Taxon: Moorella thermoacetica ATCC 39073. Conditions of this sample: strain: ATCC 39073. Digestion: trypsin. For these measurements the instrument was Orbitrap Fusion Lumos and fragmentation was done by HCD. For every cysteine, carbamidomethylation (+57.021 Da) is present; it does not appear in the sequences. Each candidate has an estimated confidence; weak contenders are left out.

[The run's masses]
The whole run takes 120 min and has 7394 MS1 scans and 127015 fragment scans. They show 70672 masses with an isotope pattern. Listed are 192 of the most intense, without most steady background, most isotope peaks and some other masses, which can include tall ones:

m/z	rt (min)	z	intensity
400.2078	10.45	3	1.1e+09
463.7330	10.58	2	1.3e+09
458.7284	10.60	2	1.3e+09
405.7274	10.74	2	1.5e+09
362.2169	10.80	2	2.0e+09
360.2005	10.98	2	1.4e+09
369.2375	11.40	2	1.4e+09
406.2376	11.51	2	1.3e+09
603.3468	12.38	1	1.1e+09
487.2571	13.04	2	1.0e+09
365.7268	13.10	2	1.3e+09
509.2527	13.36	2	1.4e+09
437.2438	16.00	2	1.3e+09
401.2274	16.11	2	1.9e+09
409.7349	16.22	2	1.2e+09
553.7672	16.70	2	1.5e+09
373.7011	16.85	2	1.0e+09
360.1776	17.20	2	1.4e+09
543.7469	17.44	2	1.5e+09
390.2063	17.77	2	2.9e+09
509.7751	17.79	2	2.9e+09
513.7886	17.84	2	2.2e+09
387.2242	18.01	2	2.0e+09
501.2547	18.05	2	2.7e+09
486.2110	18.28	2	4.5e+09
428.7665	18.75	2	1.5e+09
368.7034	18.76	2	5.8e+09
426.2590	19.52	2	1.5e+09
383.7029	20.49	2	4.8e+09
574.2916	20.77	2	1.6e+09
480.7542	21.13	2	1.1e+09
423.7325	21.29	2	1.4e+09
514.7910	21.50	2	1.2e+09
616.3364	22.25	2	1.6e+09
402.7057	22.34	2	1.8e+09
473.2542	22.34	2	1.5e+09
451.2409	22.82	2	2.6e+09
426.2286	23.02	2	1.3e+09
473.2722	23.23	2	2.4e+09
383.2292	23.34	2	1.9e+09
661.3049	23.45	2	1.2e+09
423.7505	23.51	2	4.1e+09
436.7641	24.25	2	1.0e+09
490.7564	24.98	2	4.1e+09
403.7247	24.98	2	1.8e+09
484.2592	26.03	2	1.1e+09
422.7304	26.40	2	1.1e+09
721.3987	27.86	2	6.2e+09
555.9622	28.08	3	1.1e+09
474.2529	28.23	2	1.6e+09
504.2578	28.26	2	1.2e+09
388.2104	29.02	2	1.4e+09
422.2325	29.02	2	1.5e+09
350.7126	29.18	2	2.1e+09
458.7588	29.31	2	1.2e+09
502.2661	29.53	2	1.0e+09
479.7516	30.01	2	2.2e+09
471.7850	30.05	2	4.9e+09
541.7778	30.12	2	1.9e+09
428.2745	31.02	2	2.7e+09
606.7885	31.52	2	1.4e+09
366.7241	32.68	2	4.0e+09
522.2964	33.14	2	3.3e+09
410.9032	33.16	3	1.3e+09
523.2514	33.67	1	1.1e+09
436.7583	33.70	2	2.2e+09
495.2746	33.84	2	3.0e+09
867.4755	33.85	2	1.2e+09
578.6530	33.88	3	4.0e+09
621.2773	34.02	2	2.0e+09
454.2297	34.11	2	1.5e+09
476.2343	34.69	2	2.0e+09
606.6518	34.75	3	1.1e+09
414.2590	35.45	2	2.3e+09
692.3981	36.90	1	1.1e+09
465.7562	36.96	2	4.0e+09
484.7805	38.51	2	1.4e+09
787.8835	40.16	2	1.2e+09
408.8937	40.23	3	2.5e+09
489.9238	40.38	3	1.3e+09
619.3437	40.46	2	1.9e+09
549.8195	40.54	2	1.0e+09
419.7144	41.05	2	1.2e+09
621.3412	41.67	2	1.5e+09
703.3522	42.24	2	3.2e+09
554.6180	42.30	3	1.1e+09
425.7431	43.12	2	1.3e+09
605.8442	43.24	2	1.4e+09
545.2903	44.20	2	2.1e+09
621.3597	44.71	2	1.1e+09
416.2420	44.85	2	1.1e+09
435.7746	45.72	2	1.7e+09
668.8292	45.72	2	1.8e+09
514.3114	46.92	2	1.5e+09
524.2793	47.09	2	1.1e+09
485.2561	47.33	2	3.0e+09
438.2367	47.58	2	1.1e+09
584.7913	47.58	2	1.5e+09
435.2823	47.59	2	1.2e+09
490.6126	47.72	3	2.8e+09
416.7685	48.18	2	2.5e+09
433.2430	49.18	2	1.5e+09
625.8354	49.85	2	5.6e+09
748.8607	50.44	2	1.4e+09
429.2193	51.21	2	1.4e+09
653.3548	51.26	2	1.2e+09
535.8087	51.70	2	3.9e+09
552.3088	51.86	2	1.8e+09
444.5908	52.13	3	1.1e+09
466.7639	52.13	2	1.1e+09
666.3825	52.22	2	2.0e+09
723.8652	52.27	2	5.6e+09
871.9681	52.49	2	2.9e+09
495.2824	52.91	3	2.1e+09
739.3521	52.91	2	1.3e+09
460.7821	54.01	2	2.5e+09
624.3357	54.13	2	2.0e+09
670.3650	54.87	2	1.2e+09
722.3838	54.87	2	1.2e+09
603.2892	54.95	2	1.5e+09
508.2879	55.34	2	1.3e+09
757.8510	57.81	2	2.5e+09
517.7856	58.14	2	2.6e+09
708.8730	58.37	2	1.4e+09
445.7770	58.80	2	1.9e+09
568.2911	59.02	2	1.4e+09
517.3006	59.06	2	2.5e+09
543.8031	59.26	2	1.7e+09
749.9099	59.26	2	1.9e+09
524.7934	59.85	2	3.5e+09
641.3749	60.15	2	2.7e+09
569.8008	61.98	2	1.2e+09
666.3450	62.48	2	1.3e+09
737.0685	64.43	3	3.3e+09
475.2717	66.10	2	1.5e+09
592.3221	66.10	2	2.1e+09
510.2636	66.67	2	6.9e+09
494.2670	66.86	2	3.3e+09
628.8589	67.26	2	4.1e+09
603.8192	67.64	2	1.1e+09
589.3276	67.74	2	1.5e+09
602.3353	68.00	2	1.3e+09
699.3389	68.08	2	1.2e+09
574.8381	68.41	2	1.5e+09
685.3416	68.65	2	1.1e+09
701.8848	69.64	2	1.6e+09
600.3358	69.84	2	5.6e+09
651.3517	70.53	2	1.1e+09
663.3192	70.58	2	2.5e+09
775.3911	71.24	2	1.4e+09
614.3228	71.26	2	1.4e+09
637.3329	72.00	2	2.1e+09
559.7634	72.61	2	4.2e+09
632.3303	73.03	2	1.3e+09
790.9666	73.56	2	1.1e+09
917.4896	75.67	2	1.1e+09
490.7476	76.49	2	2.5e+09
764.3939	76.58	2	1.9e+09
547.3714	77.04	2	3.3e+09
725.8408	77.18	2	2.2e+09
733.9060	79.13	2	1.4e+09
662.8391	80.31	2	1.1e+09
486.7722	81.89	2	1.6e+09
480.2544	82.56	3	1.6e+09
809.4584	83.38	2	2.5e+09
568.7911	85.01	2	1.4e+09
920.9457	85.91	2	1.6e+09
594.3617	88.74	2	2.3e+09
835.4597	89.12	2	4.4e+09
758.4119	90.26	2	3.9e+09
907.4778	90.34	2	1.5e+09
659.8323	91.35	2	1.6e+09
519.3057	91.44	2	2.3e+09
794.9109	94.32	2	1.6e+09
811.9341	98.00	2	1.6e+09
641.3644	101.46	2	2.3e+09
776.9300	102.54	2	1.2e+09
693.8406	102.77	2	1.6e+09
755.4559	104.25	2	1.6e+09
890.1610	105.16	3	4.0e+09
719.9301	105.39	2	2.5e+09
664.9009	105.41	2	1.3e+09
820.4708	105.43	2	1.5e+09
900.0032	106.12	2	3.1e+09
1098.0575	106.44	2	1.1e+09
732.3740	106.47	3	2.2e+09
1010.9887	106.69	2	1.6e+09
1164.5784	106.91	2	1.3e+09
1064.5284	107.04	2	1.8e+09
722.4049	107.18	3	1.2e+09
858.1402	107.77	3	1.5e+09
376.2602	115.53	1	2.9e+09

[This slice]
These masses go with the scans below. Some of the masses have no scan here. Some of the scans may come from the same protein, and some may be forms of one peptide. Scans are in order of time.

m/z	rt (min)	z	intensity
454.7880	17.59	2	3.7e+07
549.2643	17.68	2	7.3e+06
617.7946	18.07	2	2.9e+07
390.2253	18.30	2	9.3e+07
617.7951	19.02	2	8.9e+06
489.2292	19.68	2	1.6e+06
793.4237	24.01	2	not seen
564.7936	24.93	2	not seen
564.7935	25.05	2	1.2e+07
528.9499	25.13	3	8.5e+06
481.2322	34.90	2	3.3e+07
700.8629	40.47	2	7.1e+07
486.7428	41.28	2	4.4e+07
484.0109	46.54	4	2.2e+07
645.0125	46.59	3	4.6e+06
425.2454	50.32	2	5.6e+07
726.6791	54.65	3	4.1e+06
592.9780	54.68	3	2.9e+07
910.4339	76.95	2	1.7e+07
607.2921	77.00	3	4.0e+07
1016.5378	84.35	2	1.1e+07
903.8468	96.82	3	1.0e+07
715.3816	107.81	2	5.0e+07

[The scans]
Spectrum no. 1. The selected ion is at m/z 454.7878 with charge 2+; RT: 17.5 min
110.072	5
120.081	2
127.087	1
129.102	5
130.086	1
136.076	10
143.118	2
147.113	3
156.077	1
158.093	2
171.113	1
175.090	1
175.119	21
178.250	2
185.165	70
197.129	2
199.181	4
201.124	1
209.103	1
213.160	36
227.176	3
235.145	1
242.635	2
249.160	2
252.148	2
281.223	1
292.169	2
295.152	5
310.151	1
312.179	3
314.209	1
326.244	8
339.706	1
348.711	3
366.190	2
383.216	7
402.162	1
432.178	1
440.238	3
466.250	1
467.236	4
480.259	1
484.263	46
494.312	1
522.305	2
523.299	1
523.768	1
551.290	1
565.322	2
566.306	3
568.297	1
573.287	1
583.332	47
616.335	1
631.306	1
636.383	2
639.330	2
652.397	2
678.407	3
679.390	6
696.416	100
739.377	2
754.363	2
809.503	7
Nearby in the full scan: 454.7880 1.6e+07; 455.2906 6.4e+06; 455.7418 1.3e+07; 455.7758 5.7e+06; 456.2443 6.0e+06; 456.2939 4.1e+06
Interpreted peaks: y1 +R (175.119), y2 +H (312.179), y3 +A (383.216), y4 +T (484.263), y4²⁺ (242.635), y5 +V (583.332), y5²⁺ (292.169), y6 +L (696.416), y6²⁺ (348.711), y7 +I (809.503), b2 +VI (213.160), b3 +L (326.244), y1-NH3 (158.093), y2-NH3 (295.152), y3-NH3 (366.190), y4-H2O (466.250), y4-NH3 (467.236), y5-H2O (565.322), y5-NH3 (566.306), y6-H2O (678.407), y6-NH3 (679.390), y6-H2O²⁺ (339.706), a2 (185.165), int(IL-CO) (199.181), int(VT) (201.124), int(AH) (209.103), int(IL) (227.176), int(TAH) (310.151), int(LVT) (314.209), immonium H (110.072)
Best match: VILVTAHR (very strong, 99%)

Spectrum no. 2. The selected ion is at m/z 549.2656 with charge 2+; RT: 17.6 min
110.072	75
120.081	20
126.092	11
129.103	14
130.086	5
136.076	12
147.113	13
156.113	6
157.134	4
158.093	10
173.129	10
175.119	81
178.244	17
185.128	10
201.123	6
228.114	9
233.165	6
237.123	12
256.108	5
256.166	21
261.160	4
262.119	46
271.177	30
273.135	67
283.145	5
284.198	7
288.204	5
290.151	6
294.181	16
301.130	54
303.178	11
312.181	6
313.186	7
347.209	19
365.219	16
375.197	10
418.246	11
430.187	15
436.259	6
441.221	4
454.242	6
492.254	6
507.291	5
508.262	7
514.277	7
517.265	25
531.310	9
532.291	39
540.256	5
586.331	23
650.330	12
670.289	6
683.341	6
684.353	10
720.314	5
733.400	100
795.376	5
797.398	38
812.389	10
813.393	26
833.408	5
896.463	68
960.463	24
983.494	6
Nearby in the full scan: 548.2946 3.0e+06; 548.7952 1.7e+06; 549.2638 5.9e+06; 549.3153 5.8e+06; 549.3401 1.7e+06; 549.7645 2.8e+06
Interpreted peaks: y1 +R (175.119), y6 (650.330), y7 +F (797.398), y8 +Y (960.463), b2 +HY (301.130), y1-NH3 (158.093), y6-CH4SO (586.331), y7-CH4SO (733.400), y8-CH4SO (896.463), b3-H2O (430.187), a2 (273.135), precursor-CH4SO²⁺ (517.265), precursor-H2O²⁺ (540.256), immonium H (110.072), immonium F (120.081), immonium Y (136.076)
Best match: HYFGM[Oxidation]TVAR (very strong, 99%)

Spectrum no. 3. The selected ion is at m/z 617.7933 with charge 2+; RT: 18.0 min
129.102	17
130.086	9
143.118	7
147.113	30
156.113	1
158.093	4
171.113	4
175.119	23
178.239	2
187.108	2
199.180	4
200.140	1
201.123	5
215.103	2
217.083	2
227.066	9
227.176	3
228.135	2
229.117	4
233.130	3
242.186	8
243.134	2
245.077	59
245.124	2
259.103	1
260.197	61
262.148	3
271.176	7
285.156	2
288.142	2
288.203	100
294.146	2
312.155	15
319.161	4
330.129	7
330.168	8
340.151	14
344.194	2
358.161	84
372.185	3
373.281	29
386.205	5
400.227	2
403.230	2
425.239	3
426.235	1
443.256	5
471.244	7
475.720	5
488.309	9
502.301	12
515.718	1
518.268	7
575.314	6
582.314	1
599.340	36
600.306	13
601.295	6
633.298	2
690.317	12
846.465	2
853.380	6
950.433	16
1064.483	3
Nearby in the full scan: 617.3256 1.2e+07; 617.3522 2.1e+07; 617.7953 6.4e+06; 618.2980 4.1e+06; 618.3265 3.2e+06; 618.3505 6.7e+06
Interpreted peaks: y1 +R (175.119), y2 +S (262.148), y5 +GQA (518.268), y6 +D (633.298), y7 +G (690.317), y8 +Y (853.380), y9 +P (950.433), y9²⁺ (475.720), y10 +N (1064.483), b2 +AV (171.113), b3 +N (285.156), y1-NH3 (158.093), y2-NH3 (245.124), a2 (143.118)
Best match: AVNPYGDGQASR (strong, 90%)

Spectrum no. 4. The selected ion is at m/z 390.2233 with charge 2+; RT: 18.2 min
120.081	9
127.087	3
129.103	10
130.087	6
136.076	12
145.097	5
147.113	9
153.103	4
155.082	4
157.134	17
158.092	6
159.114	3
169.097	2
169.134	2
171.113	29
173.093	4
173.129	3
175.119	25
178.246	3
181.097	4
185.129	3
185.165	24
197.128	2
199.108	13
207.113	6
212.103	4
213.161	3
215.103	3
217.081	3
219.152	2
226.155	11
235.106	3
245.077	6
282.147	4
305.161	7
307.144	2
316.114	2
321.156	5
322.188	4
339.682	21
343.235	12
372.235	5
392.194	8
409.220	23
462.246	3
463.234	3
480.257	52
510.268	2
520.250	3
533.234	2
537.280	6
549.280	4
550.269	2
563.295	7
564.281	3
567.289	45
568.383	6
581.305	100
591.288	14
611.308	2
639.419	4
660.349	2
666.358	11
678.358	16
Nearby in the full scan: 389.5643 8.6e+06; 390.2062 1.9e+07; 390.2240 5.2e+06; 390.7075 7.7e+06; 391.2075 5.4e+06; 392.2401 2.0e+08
Interpreted peaks: y1 +R (175.119), y3 +AY (409.220), y4 +T (510.268), y5 +G (567.289), y6 +V (666.358), b2 +LV (213.161), y1-NH3 (158.092), y2-NH3 (321.156), y3-NH3 (392.194), y5-H2O (549.280), y5-NH3 (550.269), a2 (185.165), immonium Y (136.076)
Best match: LVGTAYR (strong, 95%)

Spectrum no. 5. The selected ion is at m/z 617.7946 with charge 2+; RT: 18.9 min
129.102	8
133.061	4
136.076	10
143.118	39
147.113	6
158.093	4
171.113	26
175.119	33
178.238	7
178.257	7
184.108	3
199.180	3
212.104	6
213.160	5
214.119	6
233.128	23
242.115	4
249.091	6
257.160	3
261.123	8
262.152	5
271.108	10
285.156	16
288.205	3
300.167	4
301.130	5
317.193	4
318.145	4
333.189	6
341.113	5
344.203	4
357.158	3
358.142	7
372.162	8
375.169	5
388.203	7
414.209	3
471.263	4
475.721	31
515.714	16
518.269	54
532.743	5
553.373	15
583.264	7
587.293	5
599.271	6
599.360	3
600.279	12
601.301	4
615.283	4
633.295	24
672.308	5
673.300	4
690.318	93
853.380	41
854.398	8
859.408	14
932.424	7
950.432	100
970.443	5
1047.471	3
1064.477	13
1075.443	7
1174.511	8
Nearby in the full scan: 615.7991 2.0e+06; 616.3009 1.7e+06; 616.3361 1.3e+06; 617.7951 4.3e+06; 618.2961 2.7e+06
Same precursor as scan 3. Shared peaks include that scan's y2, y5, y6, y7, y8, y9, y9²⁺ and y10.
Interpreted peaks: y1 +R (175.119), y2 +S (262.152), y3 +A (333.189), y5 +GQ (518.269), y6 +D (633.295), y7 +G (690.318), y8 +Y (853.380), y9 +P (950.432), y9²⁺ (475.721), y10 +N (1064.477), y10²⁺ (532.743), b2 +AV (171.113), b3 +N (285.156), y1-NH3 (158.093), y6-H2O (615.283), y7-H2O (672.308), y9-H2O (932.424), a2 (143.118), a3 (257.160), int(NP-CO) (184.108), int(NP) (212.104), int(VN) (214.119), int(PY-CO) (233.128), int(PY) (261.123), int(PYG) (318.145), int(NPY) (375.169), immonium Y (136.076)
Best match: AVNPYGDGQASR (very strong, 99%)

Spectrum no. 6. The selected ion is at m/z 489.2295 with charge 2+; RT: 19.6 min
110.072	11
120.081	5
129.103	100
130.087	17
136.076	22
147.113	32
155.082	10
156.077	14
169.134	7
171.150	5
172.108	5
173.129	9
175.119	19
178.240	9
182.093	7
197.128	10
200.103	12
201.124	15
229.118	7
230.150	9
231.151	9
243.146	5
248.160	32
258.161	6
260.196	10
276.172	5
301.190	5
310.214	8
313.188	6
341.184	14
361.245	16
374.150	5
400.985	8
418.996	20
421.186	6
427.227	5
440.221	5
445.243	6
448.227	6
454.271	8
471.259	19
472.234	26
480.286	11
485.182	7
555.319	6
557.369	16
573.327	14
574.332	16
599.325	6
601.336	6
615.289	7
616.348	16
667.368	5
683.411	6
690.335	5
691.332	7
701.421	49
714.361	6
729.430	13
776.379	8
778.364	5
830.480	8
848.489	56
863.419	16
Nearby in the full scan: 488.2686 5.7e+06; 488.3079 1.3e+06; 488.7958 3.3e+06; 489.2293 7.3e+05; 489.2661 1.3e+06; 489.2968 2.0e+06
Interpreted peaks: y1 +H (156.077), y3 +M[Oxidation]A (374.150), y5 +LQ (615.289), y6 +Y (778.364), b2 +QA (200.103), y4-NH3 (485.182), y6-CH4SO (714.361), b2-H2O (182.093), a2 (172.108), immonium H (110.072), immonium Y (136.076)
Best match: QAYLQM[Oxidation]AH (weak, 55%)

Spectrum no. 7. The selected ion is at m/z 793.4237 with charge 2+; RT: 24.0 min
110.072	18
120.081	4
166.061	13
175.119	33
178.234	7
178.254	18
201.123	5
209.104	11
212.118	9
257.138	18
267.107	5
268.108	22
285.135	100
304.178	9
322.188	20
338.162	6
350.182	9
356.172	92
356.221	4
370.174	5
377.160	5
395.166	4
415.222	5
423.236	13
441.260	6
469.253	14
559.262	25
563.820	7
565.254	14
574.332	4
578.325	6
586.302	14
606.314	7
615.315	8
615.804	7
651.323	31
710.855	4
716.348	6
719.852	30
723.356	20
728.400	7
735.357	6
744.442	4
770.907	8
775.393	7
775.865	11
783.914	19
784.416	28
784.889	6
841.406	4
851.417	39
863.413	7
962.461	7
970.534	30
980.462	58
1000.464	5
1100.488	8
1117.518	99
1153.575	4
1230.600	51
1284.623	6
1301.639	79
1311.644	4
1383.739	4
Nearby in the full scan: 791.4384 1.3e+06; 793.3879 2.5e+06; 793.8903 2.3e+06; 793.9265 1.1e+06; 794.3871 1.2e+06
Interpreted peaks: y1 +R (175.119), y6 (574.332), y8 +AV (744.442), y10 +PE (970.534), y11²⁺ +R (563.820), y14²⁺ +VTE (728.400), b5 (615.315), b7 +PE (841.406), b13 (1311.644), a2 (201.123), precursor-H2O²⁺ (783.914), precursor-NH3²⁺ (784.416)
Best match: EVTERPEAVAAGTVR isolated at M+1 (strong, 90%)

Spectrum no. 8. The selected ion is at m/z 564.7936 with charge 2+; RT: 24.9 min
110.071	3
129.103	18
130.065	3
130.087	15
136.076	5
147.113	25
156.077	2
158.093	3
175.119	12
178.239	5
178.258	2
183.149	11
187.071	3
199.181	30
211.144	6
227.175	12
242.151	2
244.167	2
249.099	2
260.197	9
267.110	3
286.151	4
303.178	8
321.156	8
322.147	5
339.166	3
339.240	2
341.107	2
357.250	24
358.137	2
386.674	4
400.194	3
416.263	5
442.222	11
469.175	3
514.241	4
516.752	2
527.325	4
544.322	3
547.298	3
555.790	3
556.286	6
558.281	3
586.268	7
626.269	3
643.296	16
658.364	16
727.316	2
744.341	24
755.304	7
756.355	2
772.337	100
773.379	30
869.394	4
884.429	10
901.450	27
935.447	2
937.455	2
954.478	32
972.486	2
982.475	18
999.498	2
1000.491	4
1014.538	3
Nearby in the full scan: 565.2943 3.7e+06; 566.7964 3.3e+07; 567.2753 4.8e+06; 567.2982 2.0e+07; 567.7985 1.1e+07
Interpreted peaks: y1 +K (147.113), y2 +L (260.197), y3 +P (357.250), y8 (972.486), b2 +RE (286.151), b3 +N (400.194), b4 +W (586.268), b5 +G (643.296), b5²⁺ (322.147), b6 +E (772.337), b6²⁺ (386.674), b7 +P (869.394), b8 +L (982.475), y1-H2O (129.103), y1-NH3 (130.087), y3-H2O (339.240), y8-H2O (954.478), b5-NH3 (626.269), b6-NH3 (755.304), a4 (558.281), a6 (744.341), precursor-H2O²⁺ (555.790), precursor-NH3²⁺ (556.286), int(PL-CO) (183.149), int(GE) (187.071), int(PL) (211.144)
Best match: RENWGEPLK (very strong, 99%)
Likely interfering peptide: LLQDNQIQR (2+, m/z 564.31): y1 (175.119), b2 (227.175), y2 (303.178), y3 (416.263), y4 (544.322), y5 (658.364), y7 (901.450), y8 (1014.538)

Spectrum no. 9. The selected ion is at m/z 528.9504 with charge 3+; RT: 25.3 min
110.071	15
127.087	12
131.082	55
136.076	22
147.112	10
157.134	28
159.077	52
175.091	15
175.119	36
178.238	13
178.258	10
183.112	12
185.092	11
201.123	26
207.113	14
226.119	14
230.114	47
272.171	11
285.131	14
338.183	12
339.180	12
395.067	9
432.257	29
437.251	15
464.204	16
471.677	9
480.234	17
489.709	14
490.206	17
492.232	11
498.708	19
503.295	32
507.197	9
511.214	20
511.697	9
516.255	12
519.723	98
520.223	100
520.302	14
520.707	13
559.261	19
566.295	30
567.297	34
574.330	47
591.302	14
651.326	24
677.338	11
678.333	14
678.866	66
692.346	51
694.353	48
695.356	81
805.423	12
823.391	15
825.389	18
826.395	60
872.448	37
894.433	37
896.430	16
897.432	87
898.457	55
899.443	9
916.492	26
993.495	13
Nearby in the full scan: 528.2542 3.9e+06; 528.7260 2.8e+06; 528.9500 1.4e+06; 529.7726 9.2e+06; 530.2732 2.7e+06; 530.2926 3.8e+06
Interpreted peaks: y1 +R (175.119), y4 +GTV (432.257), y5 +A (503.295), y6 +A (574.330), y13²⁺ (678.866), b6-H2O (694.353), b7-H2O (823.391), b8-H2O (894.433), b9-H2O (993.495), a2 (201.123), int(AGT) (230.114)
Best match: EVTERPEAVAAGTVR (strong, 90%)

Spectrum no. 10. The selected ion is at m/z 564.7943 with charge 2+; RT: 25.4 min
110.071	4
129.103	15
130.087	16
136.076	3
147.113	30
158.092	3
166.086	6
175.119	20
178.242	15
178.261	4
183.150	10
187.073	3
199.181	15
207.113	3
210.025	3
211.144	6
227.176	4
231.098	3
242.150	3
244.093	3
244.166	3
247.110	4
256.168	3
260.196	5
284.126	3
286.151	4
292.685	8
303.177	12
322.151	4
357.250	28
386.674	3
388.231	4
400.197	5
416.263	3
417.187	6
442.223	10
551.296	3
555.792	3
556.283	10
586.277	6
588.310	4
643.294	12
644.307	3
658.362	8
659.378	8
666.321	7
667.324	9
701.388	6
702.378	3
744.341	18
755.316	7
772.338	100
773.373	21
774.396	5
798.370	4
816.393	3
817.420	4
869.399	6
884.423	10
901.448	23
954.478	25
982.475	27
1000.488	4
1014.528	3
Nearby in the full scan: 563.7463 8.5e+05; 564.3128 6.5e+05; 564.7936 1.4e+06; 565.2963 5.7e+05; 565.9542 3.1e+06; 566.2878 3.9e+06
Same precursor as scan 8 and at about the same time. Recurring here: scan 8's b5²⁺, b6, b6²⁺, b7, b8, y1, y2 and y3.
Interpreted peaks: y1 +K (147.113), y2 +L (260.196), y3 +P (357.250), b2 +RE (286.151), b3 +N (400.197), b4 +W (586.277), b5 +G (643.294), b5²⁺ (322.151), b6 +E (772.338), b6²⁺ (386.674), b7 +P (869.399), b8 +L (982.475), y1-H2O (129.103), y1-NH3 (130.087), y8-H2O (954.478), b6-NH3 (755.316), a6 (744.341), precursor-H2O²⁺ (555.792), precursor-NH3²⁺ (556.283), int(PL-CO) (183.150), int(GE) (187.073), int(PL) (211.144), int(EN) (244.093), int(GEP) (284.126)
Best match: RENWGEPLK (very strong, 99%)

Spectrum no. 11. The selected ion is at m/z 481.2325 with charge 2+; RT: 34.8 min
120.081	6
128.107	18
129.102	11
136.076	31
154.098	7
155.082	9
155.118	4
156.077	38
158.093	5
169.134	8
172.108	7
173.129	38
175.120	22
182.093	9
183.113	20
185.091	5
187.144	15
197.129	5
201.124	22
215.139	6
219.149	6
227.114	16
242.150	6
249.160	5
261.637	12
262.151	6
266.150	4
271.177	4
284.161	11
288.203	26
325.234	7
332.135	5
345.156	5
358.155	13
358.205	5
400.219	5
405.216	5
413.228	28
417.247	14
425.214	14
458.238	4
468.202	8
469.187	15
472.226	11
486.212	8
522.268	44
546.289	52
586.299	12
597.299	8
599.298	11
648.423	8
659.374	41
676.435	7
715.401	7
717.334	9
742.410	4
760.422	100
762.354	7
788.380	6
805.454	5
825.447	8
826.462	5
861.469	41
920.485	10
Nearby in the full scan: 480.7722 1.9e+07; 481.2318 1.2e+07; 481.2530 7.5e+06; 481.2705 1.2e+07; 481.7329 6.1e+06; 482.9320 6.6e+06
Interpreted peaks: y1 +H (156.077), y2 +A (227.114), y3 +M (358.155), y4 +Q (486.212), y5 +L (599.298), y6 +Y (762.354), y4-H2O (468.202), y4-NH3 (469.187), b2-H2O (182.093), b3-H2O (345.156), b4-H2O (458.238), b5-H2O (586.299), b6-H2O (717.334), b7-H2O (788.380), a2 (172.108), precursor-H2O²⁺ (472.226), int(YLQ) (405.216), immonium Y (136.076)
Best match: QAYLQMAH (very strong, 99%)

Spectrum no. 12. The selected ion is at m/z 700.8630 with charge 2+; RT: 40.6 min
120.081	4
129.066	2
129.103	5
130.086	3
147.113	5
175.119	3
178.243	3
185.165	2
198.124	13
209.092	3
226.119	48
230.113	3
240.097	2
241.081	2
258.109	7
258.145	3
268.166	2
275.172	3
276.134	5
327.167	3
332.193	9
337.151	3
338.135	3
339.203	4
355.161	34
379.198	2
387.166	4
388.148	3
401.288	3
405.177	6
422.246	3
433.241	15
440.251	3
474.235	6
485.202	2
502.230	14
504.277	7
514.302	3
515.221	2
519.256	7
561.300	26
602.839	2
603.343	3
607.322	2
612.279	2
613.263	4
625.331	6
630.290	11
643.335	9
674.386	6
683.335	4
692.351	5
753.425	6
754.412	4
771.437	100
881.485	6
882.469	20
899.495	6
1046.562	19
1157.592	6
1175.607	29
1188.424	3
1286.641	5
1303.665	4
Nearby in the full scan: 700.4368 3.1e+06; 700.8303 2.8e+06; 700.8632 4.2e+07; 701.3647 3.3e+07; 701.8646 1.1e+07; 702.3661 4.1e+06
Interpreted peaks: y1 +K (147.113), y2 +Q (275.172), y3 +G (332.193), y4 +T (433.241), y5 +A (504.277), y6 +G (561.300), y7 +L (674.386), y8 +P (771.437), y9 +Q (899.495), y10 +F (1046.562), y11 +E (1175.607), y12 +Q (1303.665), b2 +PQ (226.119), b3 +E (355.161), b4 +F (502.230), b5 +Q (630.290), y1-H2O (129.103), y1-NH3 (130.086), y2-NH3 (258.145), y8-H2O (753.425), y8-NH3 (754.412), y9-H2O (881.485), y9-NH3 (882.469), y11-H2O (1157.592), y12-NH3 (1286.641), y12-H2O²⁺ (643.335), b2-NH3 (209.092), b3-H2O (337.151), b3-NH3 (338.135), b4-NH3 (485.202), b5-H2O (612.279), b5-NH3 (613.263), a2 (198.124), a3 (327.167), a4 (474.235), precursor-NH3²⁺ (692.351), int(GA) (129.066), int(GAT) (230.113), int(QE-H2O) (240.097), int(QE) (258.109), int(PLG) (268.166), int(FQ) (276.134), int(QPL) (339.203), int(QEF-H2O) (387.166), int(QEF) (405.177), int(PLGAT) (440.251), immonium F (120.081)
Best match: PQEFQPLGATGQK (very strong, 99%)

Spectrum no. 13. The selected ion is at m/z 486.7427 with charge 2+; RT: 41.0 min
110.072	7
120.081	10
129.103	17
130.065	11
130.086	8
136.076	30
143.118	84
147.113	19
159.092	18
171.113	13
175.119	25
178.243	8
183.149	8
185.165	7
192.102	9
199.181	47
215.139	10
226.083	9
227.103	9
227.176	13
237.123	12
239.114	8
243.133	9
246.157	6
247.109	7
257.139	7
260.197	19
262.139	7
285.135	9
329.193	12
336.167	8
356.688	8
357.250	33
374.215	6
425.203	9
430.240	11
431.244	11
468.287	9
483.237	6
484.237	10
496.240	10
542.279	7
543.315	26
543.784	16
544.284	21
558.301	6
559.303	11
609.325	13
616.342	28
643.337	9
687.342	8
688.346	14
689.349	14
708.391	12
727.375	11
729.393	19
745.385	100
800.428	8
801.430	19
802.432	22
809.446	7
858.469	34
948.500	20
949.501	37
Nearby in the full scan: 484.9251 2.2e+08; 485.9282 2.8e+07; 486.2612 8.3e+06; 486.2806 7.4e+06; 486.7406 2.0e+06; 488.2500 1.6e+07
Against scan 8, this peptide measures about 156.10 Da lighter. Shared peaks include scan 8's y1, y2 and y3.
Interpreted peaks: y1 +K (147.113), y2 +L (260.197), y3 +P (357.250), y5 +GE (543.315), y6 +W (729.393), y1-H2O (129.103), y1-NH3 (130.086), y4-H2O (468.287), y6-NH3²⁺ (356.688), b2-H2O (226.083), immonium W (159.092)
Best match: ENWGEPLK (strong, 90%)
Likely interfering peptide: YTVLAYDK (2+, m/z 486.76): y2 (262.139), y3 (425.203), y4 (496.240), y5 (609.325), y6 (708.391), y7 (809.446)

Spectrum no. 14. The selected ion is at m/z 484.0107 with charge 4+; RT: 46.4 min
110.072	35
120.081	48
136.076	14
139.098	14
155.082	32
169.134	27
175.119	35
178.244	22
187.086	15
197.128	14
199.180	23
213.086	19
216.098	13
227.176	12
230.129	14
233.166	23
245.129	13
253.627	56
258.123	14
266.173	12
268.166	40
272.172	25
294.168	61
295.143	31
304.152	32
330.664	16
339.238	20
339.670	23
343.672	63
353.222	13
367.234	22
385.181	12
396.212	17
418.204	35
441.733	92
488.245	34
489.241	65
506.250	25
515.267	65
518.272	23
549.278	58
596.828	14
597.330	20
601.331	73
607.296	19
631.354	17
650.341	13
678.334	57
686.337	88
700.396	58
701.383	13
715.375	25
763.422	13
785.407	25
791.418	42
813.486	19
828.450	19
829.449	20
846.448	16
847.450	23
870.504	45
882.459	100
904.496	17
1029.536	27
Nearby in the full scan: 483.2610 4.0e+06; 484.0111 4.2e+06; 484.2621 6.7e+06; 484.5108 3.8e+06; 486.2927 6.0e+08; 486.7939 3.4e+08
Interpreted peaks: y1 +R (175.119), y2 +P (272.172), y4 +YN (549.278), y5 +H (686.337), y5²⁺ (343.672), y6 +V (785.407), y7 +P (882.459), y7²⁺ (441.733), y8 +F (1029.536), y8²⁺ (515.267), b2 +RH (294.168), b4 +PD (506.250), b4²⁺ (253.627), b5 +T (607.296), b5²⁺ (304.152), b6 +A (678.334), b6²⁺ (339.670), b7 +L (791.418), b7²⁺ (396.212), b8 +I (904.496), b5-H2O²⁺ (295.143), b6-H2O²⁺ (330.664), a2 (266.173), a6 (650.341), a7 (763.422), int(PV-CO) (169.134), int(PV) (197.128), int(LI-CO) (199.180), int(PD) (213.086), int(LI) (227.176), int(FP) (245.129), immonium H (110.072), immonium F (120.081), immonium Y (136.076)
Best match: RHPDTALIFPVHYNPR (very strong, 99%)

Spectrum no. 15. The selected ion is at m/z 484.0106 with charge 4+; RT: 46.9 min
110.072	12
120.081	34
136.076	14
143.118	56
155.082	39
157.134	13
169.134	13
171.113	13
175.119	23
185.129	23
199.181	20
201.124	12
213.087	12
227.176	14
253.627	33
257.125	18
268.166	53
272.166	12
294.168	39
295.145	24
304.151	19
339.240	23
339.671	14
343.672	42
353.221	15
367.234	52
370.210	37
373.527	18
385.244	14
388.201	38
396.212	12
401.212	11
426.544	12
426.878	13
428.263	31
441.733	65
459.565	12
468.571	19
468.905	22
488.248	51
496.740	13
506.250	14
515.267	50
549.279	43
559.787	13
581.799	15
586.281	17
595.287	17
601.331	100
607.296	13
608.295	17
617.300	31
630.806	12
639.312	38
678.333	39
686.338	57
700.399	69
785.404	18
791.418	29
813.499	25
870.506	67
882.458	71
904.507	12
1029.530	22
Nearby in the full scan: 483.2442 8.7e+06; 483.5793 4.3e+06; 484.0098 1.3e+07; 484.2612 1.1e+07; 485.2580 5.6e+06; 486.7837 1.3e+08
The same precursor as scan 14 and at about the same time. The peaks in common include that scan's y4, y5, y5²⁺, y6, y7, y7²⁺, y8 and y8²⁺.
Interpreted peaks: y1 +R (175.119), y4 +YNP (549.279), y5 +H (686.338), y5²⁺ (343.672), y6 +V (785.404), y7 +P (882.458), y7²⁺ (441.733), y8 +F (1029.530), y8²⁺ (515.267), b2 +RH (294.168), b4 +PD (506.250), b4²⁺ (253.627), b5 +T (607.296), b5²⁺ (304.151), b6 +A (678.333), b6²⁺ (339.671), b7 +L (791.418), b7²⁺ (396.212), b8 +I (904.507), b5-H2O²⁺ (295.145), immonium H (110.072), immonium F (120.081), immonium Y (136.076)
Best match: RHPDTALIFPVHYNPR (very strong, 99%)

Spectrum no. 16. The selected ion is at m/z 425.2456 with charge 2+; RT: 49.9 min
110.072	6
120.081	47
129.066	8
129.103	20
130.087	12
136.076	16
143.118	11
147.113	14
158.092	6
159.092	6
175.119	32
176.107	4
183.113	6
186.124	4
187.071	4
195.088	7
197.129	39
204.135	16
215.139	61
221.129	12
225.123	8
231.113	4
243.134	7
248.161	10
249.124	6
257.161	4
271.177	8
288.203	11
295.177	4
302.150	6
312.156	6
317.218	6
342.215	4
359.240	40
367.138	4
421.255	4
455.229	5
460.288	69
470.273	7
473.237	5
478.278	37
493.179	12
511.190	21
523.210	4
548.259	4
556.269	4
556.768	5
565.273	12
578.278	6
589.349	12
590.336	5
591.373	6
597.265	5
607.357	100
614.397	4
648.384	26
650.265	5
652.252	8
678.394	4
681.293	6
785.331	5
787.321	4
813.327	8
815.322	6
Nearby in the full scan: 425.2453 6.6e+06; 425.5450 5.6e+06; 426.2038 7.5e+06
Interpreted peaks: y1 +R (175.119), y2 +L (288.203), y3 +A (359.240), y4 +T (460.288), y5 +F (607.357), b2 +EI (243.134), y1-NH3 (158.092), y2-NH3 (271.177), y3-NH3 (342.215), y5-H2O (589.349), y5-NH3 (590.336), y5-H2O²⁺ (295.177), b2-H2O (225.123), b4-H2O (473.237), a2 (215.139), int(FT-CO) (221.129), int(FT-H2O) (231.113), int(FT) (249.124), immonium F (120.081)
Best match: EIFTALR (very strong, 99%)

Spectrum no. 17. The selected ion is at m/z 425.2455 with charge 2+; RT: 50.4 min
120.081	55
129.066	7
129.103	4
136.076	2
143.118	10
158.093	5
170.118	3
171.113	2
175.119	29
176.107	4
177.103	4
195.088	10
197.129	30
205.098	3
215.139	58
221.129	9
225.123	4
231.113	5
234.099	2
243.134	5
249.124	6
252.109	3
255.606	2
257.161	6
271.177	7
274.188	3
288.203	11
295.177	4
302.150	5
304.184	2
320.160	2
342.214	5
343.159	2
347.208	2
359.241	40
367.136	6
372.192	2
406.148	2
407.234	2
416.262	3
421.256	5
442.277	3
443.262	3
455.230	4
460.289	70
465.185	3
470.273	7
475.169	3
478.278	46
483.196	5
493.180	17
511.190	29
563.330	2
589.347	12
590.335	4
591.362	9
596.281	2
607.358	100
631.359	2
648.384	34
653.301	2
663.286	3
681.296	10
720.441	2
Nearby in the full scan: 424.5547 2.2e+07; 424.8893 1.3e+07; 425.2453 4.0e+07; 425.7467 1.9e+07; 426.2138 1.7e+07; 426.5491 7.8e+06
Same precursor as scan 16 and at about the same time. Recurring here: that scan's b2, y1, y2, y3, y4 and y5.
Interpreted peaks: y1 +R (175.119), y2 +L (288.203), y3 +A (359.241), y4 +T (460.289), y5 +F (607.358), y5²⁺ (304.184), y6 +I (720.441), b2 +EI (243.134), y1-NH3 (158.093), y2-NH3 (271.177), y3-NH3 (342.214), y4-H2O (442.277), y4-NH3 (443.262), y5-H2O (589.347), y5-NH3 (590.335), y5-H2O²⁺ (295.177), b2-H2O (225.123), b3-H2O (372.192), a2 (215.139), int(FT-CO) (221.129), int(FT-H2O) (231.113), int(FT) (249.124), int(FTA-H2O) (302.150), int(FTA) (320.160), immonium F (120.081)
Best match: EIFTALR (very strong, 99%)

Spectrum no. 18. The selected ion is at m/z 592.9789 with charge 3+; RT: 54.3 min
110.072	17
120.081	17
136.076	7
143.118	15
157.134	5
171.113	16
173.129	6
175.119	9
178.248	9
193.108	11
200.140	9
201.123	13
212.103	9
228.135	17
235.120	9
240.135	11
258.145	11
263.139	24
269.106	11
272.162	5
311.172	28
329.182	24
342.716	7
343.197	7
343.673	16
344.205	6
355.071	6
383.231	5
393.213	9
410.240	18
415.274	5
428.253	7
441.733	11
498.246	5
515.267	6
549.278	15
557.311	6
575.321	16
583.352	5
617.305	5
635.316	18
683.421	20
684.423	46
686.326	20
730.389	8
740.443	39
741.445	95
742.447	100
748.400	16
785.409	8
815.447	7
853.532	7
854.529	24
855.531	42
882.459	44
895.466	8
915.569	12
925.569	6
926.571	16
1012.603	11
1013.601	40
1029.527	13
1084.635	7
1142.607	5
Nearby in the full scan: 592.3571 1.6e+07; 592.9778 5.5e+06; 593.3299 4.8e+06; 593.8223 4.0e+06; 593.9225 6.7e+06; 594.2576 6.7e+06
Against scan 15, the neutral mass is about 156.10 Da lighter. The peaks in common include that scan's y1, y4, y5²⁺, y6, y7, y7²⁺, y8 and y8²⁺. Shifted by that mass: scan 15's b7 to 635.316 (b6 here), b8 to 748.400 (b7 here).
Interpreted peaks: y1 +R (175.119), y4 +YNP (549.278), y5²⁺ +H (343.673), y6 +V (785.409), y7 +P (882.459), y7²⁺ (441.733), y8 +F (1029.527), y8²⁺ (515.267), y9 +I (1142.607), b2 +HP (235.120), b6 (635.316), b7 +I (748.400), b8 +F (895.466), b6-H2O (617.305), b7-H2O (730.389), immonium H (110.072), immonium F (120.081), immonium Y (136.076)
Best match: HPDTALIFPVHYNPR (very strong, 99%)

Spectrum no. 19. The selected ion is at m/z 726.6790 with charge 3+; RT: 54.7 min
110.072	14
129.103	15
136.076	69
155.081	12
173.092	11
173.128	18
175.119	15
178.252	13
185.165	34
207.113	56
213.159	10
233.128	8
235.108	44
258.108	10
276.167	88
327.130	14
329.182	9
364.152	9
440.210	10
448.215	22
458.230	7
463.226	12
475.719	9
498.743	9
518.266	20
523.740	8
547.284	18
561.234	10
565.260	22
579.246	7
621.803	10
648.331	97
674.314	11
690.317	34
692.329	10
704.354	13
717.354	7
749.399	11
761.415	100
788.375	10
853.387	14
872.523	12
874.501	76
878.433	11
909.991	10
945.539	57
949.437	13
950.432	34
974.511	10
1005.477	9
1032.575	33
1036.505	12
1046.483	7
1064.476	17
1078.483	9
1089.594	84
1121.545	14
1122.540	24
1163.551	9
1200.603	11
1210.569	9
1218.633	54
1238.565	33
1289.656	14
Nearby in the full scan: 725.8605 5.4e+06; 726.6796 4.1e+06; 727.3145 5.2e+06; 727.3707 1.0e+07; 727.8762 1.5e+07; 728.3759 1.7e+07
Interpreted peaks: y1 +R (175.119), y5 (518.266), y7 +GD (690.317), y8 +Y (853.387), y9 +P (950.432), y9²⁺ (475.719), y10 +N (1064.476), y11 +V (1163.551), y10-H2O²⁺ (523.740), b7-H2O (788.375), b8-H2O²⁺ (463.226), b9-H2O²⁺ (498.743), b11-NH3 (1210.569), b18-H2O²⁺ (949.437), immonium H (110.072), immonium Y (136.076)
Best match: QAYLQMAHAVNPYGDGQASR isolated at M+1 (strong, 90%)

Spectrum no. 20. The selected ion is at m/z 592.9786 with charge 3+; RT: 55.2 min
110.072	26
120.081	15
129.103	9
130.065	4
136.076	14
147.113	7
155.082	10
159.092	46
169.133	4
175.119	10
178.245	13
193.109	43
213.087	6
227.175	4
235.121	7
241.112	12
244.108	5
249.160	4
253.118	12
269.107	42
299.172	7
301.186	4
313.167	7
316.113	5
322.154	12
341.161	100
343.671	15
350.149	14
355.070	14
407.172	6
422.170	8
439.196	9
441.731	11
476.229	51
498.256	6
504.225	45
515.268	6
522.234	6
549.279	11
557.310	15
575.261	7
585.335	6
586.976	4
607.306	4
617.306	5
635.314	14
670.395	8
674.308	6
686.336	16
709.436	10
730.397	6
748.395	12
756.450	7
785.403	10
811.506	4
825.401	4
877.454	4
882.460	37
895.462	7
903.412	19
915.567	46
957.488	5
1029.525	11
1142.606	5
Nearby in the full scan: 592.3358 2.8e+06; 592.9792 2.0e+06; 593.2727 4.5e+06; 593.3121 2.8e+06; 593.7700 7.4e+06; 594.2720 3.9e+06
The same precursor as scan 18. Shared peaks include scan 18's y4, y5²⁺, y6, y7, y7²⁺, y8, y8²⁺ and y9.
Interpreted peaks: y1 +R (175.119), y4 +YNP (549.279), y5 +H (686.336), y5²⁺ (343.671), y6 +V (785.403), y7 +P (882.460), y7²⁺ (441.731), y8 +F (1029.525), y8²⁺ (515.268), y9 +I (1142.606), b2 +HP (235.121), b3 +D (350.149), b5 +TA (522.234), b6 +L (635.314), b7 +I (748.395), b8 +F (895.462), b5-H2O (504.225), b6-H2O (617.306), b7-H2O (730.397), b8-H2O (877.454), a3 (322.154), precursor-H2O³⁺ (586.976), int(PDTAL) (498.256), immonium H (110.072), immonium F (120.081), immonium Y (136.076)
Best match: HPDTALIFPVHYNPR (very strong, 99%)

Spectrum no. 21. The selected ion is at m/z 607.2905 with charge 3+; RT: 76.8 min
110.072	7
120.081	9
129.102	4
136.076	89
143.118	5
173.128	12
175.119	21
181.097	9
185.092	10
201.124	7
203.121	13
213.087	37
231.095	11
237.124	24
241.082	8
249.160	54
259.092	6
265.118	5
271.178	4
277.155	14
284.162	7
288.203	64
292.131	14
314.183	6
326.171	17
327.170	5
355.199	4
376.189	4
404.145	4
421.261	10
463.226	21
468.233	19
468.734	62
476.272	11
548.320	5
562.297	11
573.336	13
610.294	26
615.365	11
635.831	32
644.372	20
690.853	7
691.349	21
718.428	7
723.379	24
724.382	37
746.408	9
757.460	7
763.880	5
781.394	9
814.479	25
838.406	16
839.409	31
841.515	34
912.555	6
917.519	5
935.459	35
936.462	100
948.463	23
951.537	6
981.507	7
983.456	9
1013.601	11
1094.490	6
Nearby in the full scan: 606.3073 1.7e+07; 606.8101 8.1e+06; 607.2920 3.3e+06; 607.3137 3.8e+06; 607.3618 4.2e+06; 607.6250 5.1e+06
Interpreted peaks: y1 +R (175.119), y2 +L (288.203), y5 +GLD (573.336), y6 +A (644.372), y7 +L (757.460), y8 +G (814.479), y9 +H (951.537), y9²⁺ (476.272), y11²⁺ +GD (562.297), y12²⁺ +F (635.831), y14²⁺ +YQ (781.394), b2 +EE (259.092), y2-NH3 (271.178), y13-H2O²⁺ (690.853), y13-NH3²⁺ (691.349), b2-H2O (241.082), b3-H2O (404.145), a2 (231.095), immonium H (110.072), immonium F (120.081), immonium Y (136.076)
Best match: EEYQFGDHGLAGLDLR (very strong, 99%)
Likely interfering peptide: YLPDLFSSNR (2+, m/z 606.31): b2 (277.155), y4 (463.226), y5 (610.294), y6 (723.379), y7 (838.406), y8 (935.459)

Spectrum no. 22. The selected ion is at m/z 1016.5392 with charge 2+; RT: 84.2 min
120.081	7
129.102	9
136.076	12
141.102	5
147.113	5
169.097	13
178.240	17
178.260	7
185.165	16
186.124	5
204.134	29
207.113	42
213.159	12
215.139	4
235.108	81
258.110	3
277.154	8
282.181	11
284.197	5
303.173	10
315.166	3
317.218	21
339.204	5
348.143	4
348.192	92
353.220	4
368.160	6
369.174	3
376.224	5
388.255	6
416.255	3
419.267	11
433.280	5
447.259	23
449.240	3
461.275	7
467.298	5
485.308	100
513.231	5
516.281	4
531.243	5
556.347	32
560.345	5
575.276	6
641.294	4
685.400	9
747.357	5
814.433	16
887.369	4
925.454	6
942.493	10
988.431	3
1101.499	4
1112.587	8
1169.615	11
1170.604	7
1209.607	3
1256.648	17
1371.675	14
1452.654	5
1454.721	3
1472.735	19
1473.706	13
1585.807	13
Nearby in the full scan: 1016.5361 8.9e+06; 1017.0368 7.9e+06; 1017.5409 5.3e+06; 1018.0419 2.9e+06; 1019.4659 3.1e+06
Interpreted peaks: y1 +K (147.113), y2 +G (204.134), y3 +L (317.218), y4 +A (388.255), y5 +P (485.308), y6 +A (556.347), y8 +EE (814.433), y9 +Q (942.493), y11 +GL (1112.587), y12 +G (1169.615), y13 +S (1256.648), y14 +D (1371.675), y15 +T (1472.735), y16 +L (1585.807), b2 +AY (235.108), b3 +L (348.192), b4 +V (447.259), b5 +L (560.345), y1-H2O (129.102), y2-H2O (186.124), y9-NH3 (925.454), y15-H2O (1454.721), a2 (207.113), a4 (419.267), int(AP-CO) (141.102), int(AP) (169.097), int(LV-CO) (185.165), int(LV) (213.159), int(LT) (215.139), int(QE) (258.110), int(YL) (277.154), int(PAL) (282.181), int(SGGL) (315.166), int(PALG) (339.204), int(APAL) (353.220), int(YLV) (376.224), immonium Y (136.076)
Best match: AYLVLTDSGGLQEEAPALGK (very strong, 99%)

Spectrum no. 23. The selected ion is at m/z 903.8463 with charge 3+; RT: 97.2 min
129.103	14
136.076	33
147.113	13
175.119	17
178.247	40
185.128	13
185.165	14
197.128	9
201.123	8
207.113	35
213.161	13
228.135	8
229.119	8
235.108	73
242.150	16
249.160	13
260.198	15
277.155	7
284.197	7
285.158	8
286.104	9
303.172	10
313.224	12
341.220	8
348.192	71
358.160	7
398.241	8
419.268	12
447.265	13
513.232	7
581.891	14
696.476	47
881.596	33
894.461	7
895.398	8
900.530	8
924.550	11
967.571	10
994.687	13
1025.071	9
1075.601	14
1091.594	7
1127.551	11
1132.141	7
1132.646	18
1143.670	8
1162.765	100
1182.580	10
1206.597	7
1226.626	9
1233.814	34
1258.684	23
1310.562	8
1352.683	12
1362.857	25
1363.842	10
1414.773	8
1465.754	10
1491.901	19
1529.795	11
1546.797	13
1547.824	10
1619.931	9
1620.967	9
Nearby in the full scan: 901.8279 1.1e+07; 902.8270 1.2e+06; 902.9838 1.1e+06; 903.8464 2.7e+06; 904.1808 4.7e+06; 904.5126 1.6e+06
Relative to scan 22, the neutral mass is about 677.45 Da heavier. The peaks in common include scan 22's b2, b3 and b4. Moved by the same mass: that scan's y2 to 881.596 (y8 here), y3 to 994.687 (y9 here), y5 to 1162.765 (y11 here), y6 to 1233.814 (y12 here), y8 to 1491.901 (y14 here).
Interpreted peaks: y1 +R (175.119), y6 (696.476), y8 +GK (881.596), y9 +L (994.687), y11 +PA (1162.765), y11²⁺ (581.891), y12 +A (1233.814), y13 +E (1362.857), y14 +E (1491.901), y15 +Q (1619.931), y19²⁺ (967.571), y20²⁺ +D (1025.071), y21²⁺ +T (1075.601), y22²⁺ +L (1132.141), b2 +AY (235.108), b3 +L (348.192), b4 +V (447.265), a2 (207.113), a4 (419.268), int(AL) (185.128), int(LV-CO) (185.165), int(PV) (197.128), int(LV) (213.161), int(GGL) (228.135), int(LQ) (242.150), int(YL-CO) (249.160), int(YL) (277.155), immonium Y (136.076), y22²⁺ isotope (1132.646)
Best match: AYLVLTDSGGLQEEAPALGKPVLVLR (very strong, 99%)

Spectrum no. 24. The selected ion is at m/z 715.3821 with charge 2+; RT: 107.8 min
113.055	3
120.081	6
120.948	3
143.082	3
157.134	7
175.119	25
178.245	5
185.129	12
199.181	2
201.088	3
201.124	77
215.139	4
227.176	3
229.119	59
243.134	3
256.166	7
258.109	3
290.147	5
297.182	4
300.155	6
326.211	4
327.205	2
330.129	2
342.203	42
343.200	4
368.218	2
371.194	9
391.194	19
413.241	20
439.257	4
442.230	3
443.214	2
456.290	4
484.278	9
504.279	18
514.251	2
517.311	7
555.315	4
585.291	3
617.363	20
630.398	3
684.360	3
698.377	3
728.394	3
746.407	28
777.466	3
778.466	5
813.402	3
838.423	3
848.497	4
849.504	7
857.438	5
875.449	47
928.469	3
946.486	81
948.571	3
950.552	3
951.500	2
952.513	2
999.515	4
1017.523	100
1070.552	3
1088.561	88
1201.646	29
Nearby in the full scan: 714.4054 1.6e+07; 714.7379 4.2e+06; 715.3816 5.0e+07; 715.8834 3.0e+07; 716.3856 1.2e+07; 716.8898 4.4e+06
Interpreted peaks: y1 +R (175.119), y2 +D (290.147), y3 +T (391.194), y4 +L (504.279), y5 +L (617.363), y6 +E (746.407), y7 +E (875.449), y8 +A (946.486), y9 +A (1017.523), y10 +A (1088.561), y11 +L (1201.646), b2 +DI (229.119), b3 +L (342.203), b4 +A (413.241), b5 +A (484.278), b6 +A (555.315), b7 +E (684.360), b8 +E (813.402), y6-H2O (728.394), y7-H2O (857.438), y8-H2O (928.469), y9-H2O (999.515), y10-H2O (1070.552), a2 (201.124), int(AA) (143.082), int(LA-CO) (157.134), int(LA) (185.129), int(IL-CO) (199.181), int(AE) (201.088), int(LT) (215.139), int(IL) (227.176), int(EL) (243.134), int(LAA) (256.166), int(LAAA) (327.205), int(AEE) (330.129), int(AEEL) (443.214)
Best match: DILAAAEELLTDR (very strong, 99%)

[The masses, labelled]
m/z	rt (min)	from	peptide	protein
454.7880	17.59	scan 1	VILVTAHR	UDP-N-acetylglucosamine 2-epimerase (non-hydrolyzing) (Q2RFX0)
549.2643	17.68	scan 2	HYFGM[Oxidation]TVAR	UDP-N-acetylglucosamine 2-epimerase (non-hydrolyzing) (Q2RFX0)
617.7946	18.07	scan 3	AVNPYGDGQASR	UDP-N-acetylglucosamine 2-epimerase (non-hydrolyzing) (Q2RFX0)
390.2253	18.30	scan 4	LVGTAYR	UDP-N-acetylglucosamine 2-epimerase (non-hydrolyzing) (Q2RFX0)
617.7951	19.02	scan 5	AVNPYGDGQASR	UDP-N-acetylglucosamine 2-epimerase (non-hydrolyzing) (Q2RFX0)
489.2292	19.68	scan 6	QAYLQM[Oxidation]AH (uncertain)	UDP-N-acetylglucosamine 2-epimerase (non-hydrolyzing) (Q2RFX0), if the peptide is right
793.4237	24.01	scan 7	EVTERPEAVAAGTVR isolated at M+1	UDP-N-acetylglucosamine 2-epimerase (non-hydrolyzing) (Q2RFX0)
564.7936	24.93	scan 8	RENWGEPLK	UDP-N-acetylglucosamine 2-epimerase (non-hydrolyzing) (Q2RFX0)
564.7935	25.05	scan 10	RENWGEPLK	UDP-N-acetylglucosamine 2-epimerase (non-hydrolyzing) (Q2RFX0)
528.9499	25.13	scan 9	EVTERPEAVAAGTVR	UDP-N-acetylglucosamine 2-epimerase (non-hydrolyzing) (Q2RFX0)
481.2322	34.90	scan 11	QAYLQMAH	UDP-N-acetylglucosamine 2-epimerase (non-hydrolyzing) (Q2RFX0)
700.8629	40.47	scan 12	PQEFQPLGATGQK	UDP-N-acetylglucosamine 2-epimerase (non-hydrolyzing) (Q2RFX0)
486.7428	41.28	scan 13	ENWGEPLK	UDP-N-acetylglucosamine 2-epimerase (non-hydrolyzing) (Q2RFX0)
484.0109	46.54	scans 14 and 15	RHPDTALIFPVHYNPR	UDP-N-acetylglucosamine 2-epimerase (non-hydrolyzing) (Q2RFX0)
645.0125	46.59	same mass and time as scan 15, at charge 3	RHPDTALIFPVHYNPR	UDP-N-acetylglucosamine 2-epimerase (non-hydrolyzing) (Q2RFX0)
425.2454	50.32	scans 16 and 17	EIFTALR	UDP-N-acetylglucosamine 2-epimerase (non-hydrolyzing) (Q2RFX0)
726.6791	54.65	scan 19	QAYLQMAHAVNPYGDGQASR isolated at M+1	UDP-N-acetylglucosamine 2-epimerase (non-hydrolyzing) (Q2RFX0)
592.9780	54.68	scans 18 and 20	HPDTALIFPVHYNPR	UDP-N-acetylglucosamine 2-epimerase (non-hydrolyzing) (Q2RFX0)
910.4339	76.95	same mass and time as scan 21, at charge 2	EEYQFGDHGLAGLDLR	UDP-N-acetylglucosamine 2-epimerase (non-hydrolyzing) (Q2RFX0)
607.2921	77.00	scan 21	EEYQFGDHGLAGLDLR	UDP-N-acetylglucosamine 2-epimerase (non-hydrolyzing) (Q2RFX0)
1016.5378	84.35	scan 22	AYLVLTDSGGLQEEAPALGK	UDP-N-acetylglucosamine 2-epimerase (non-hydrolyzing) (Q2RFX0)
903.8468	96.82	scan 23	AYLVLTDSGGLQEEAPALGKPVLVLR	UDP-N-acetylglucosamine 2-epimerase (non-hydrolyzing) (Q2RFX0)
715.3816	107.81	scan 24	DILAAAEELLTDR	UDP-N-acetylglucosamine 2-epimerase (non-hydrolyzing) (Q2RFX0)

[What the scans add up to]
- Scans 1, 2, 3, 4, 5, 7, 8, 9, 10, 11, 12, 13, 14, 15, 16, 17, 18, 19, 20, 21, 22, 23 and 24: 17 peptides of UDP-N-acetylglucosamine 2-epimerase (non-hydrolyzing) (Moth_2387, Q2RFX0). These scans cover residues 187-202, 206-229, 234-249, 282-362 and 370-391 of its 391 residues. Scan 6 may belong here too.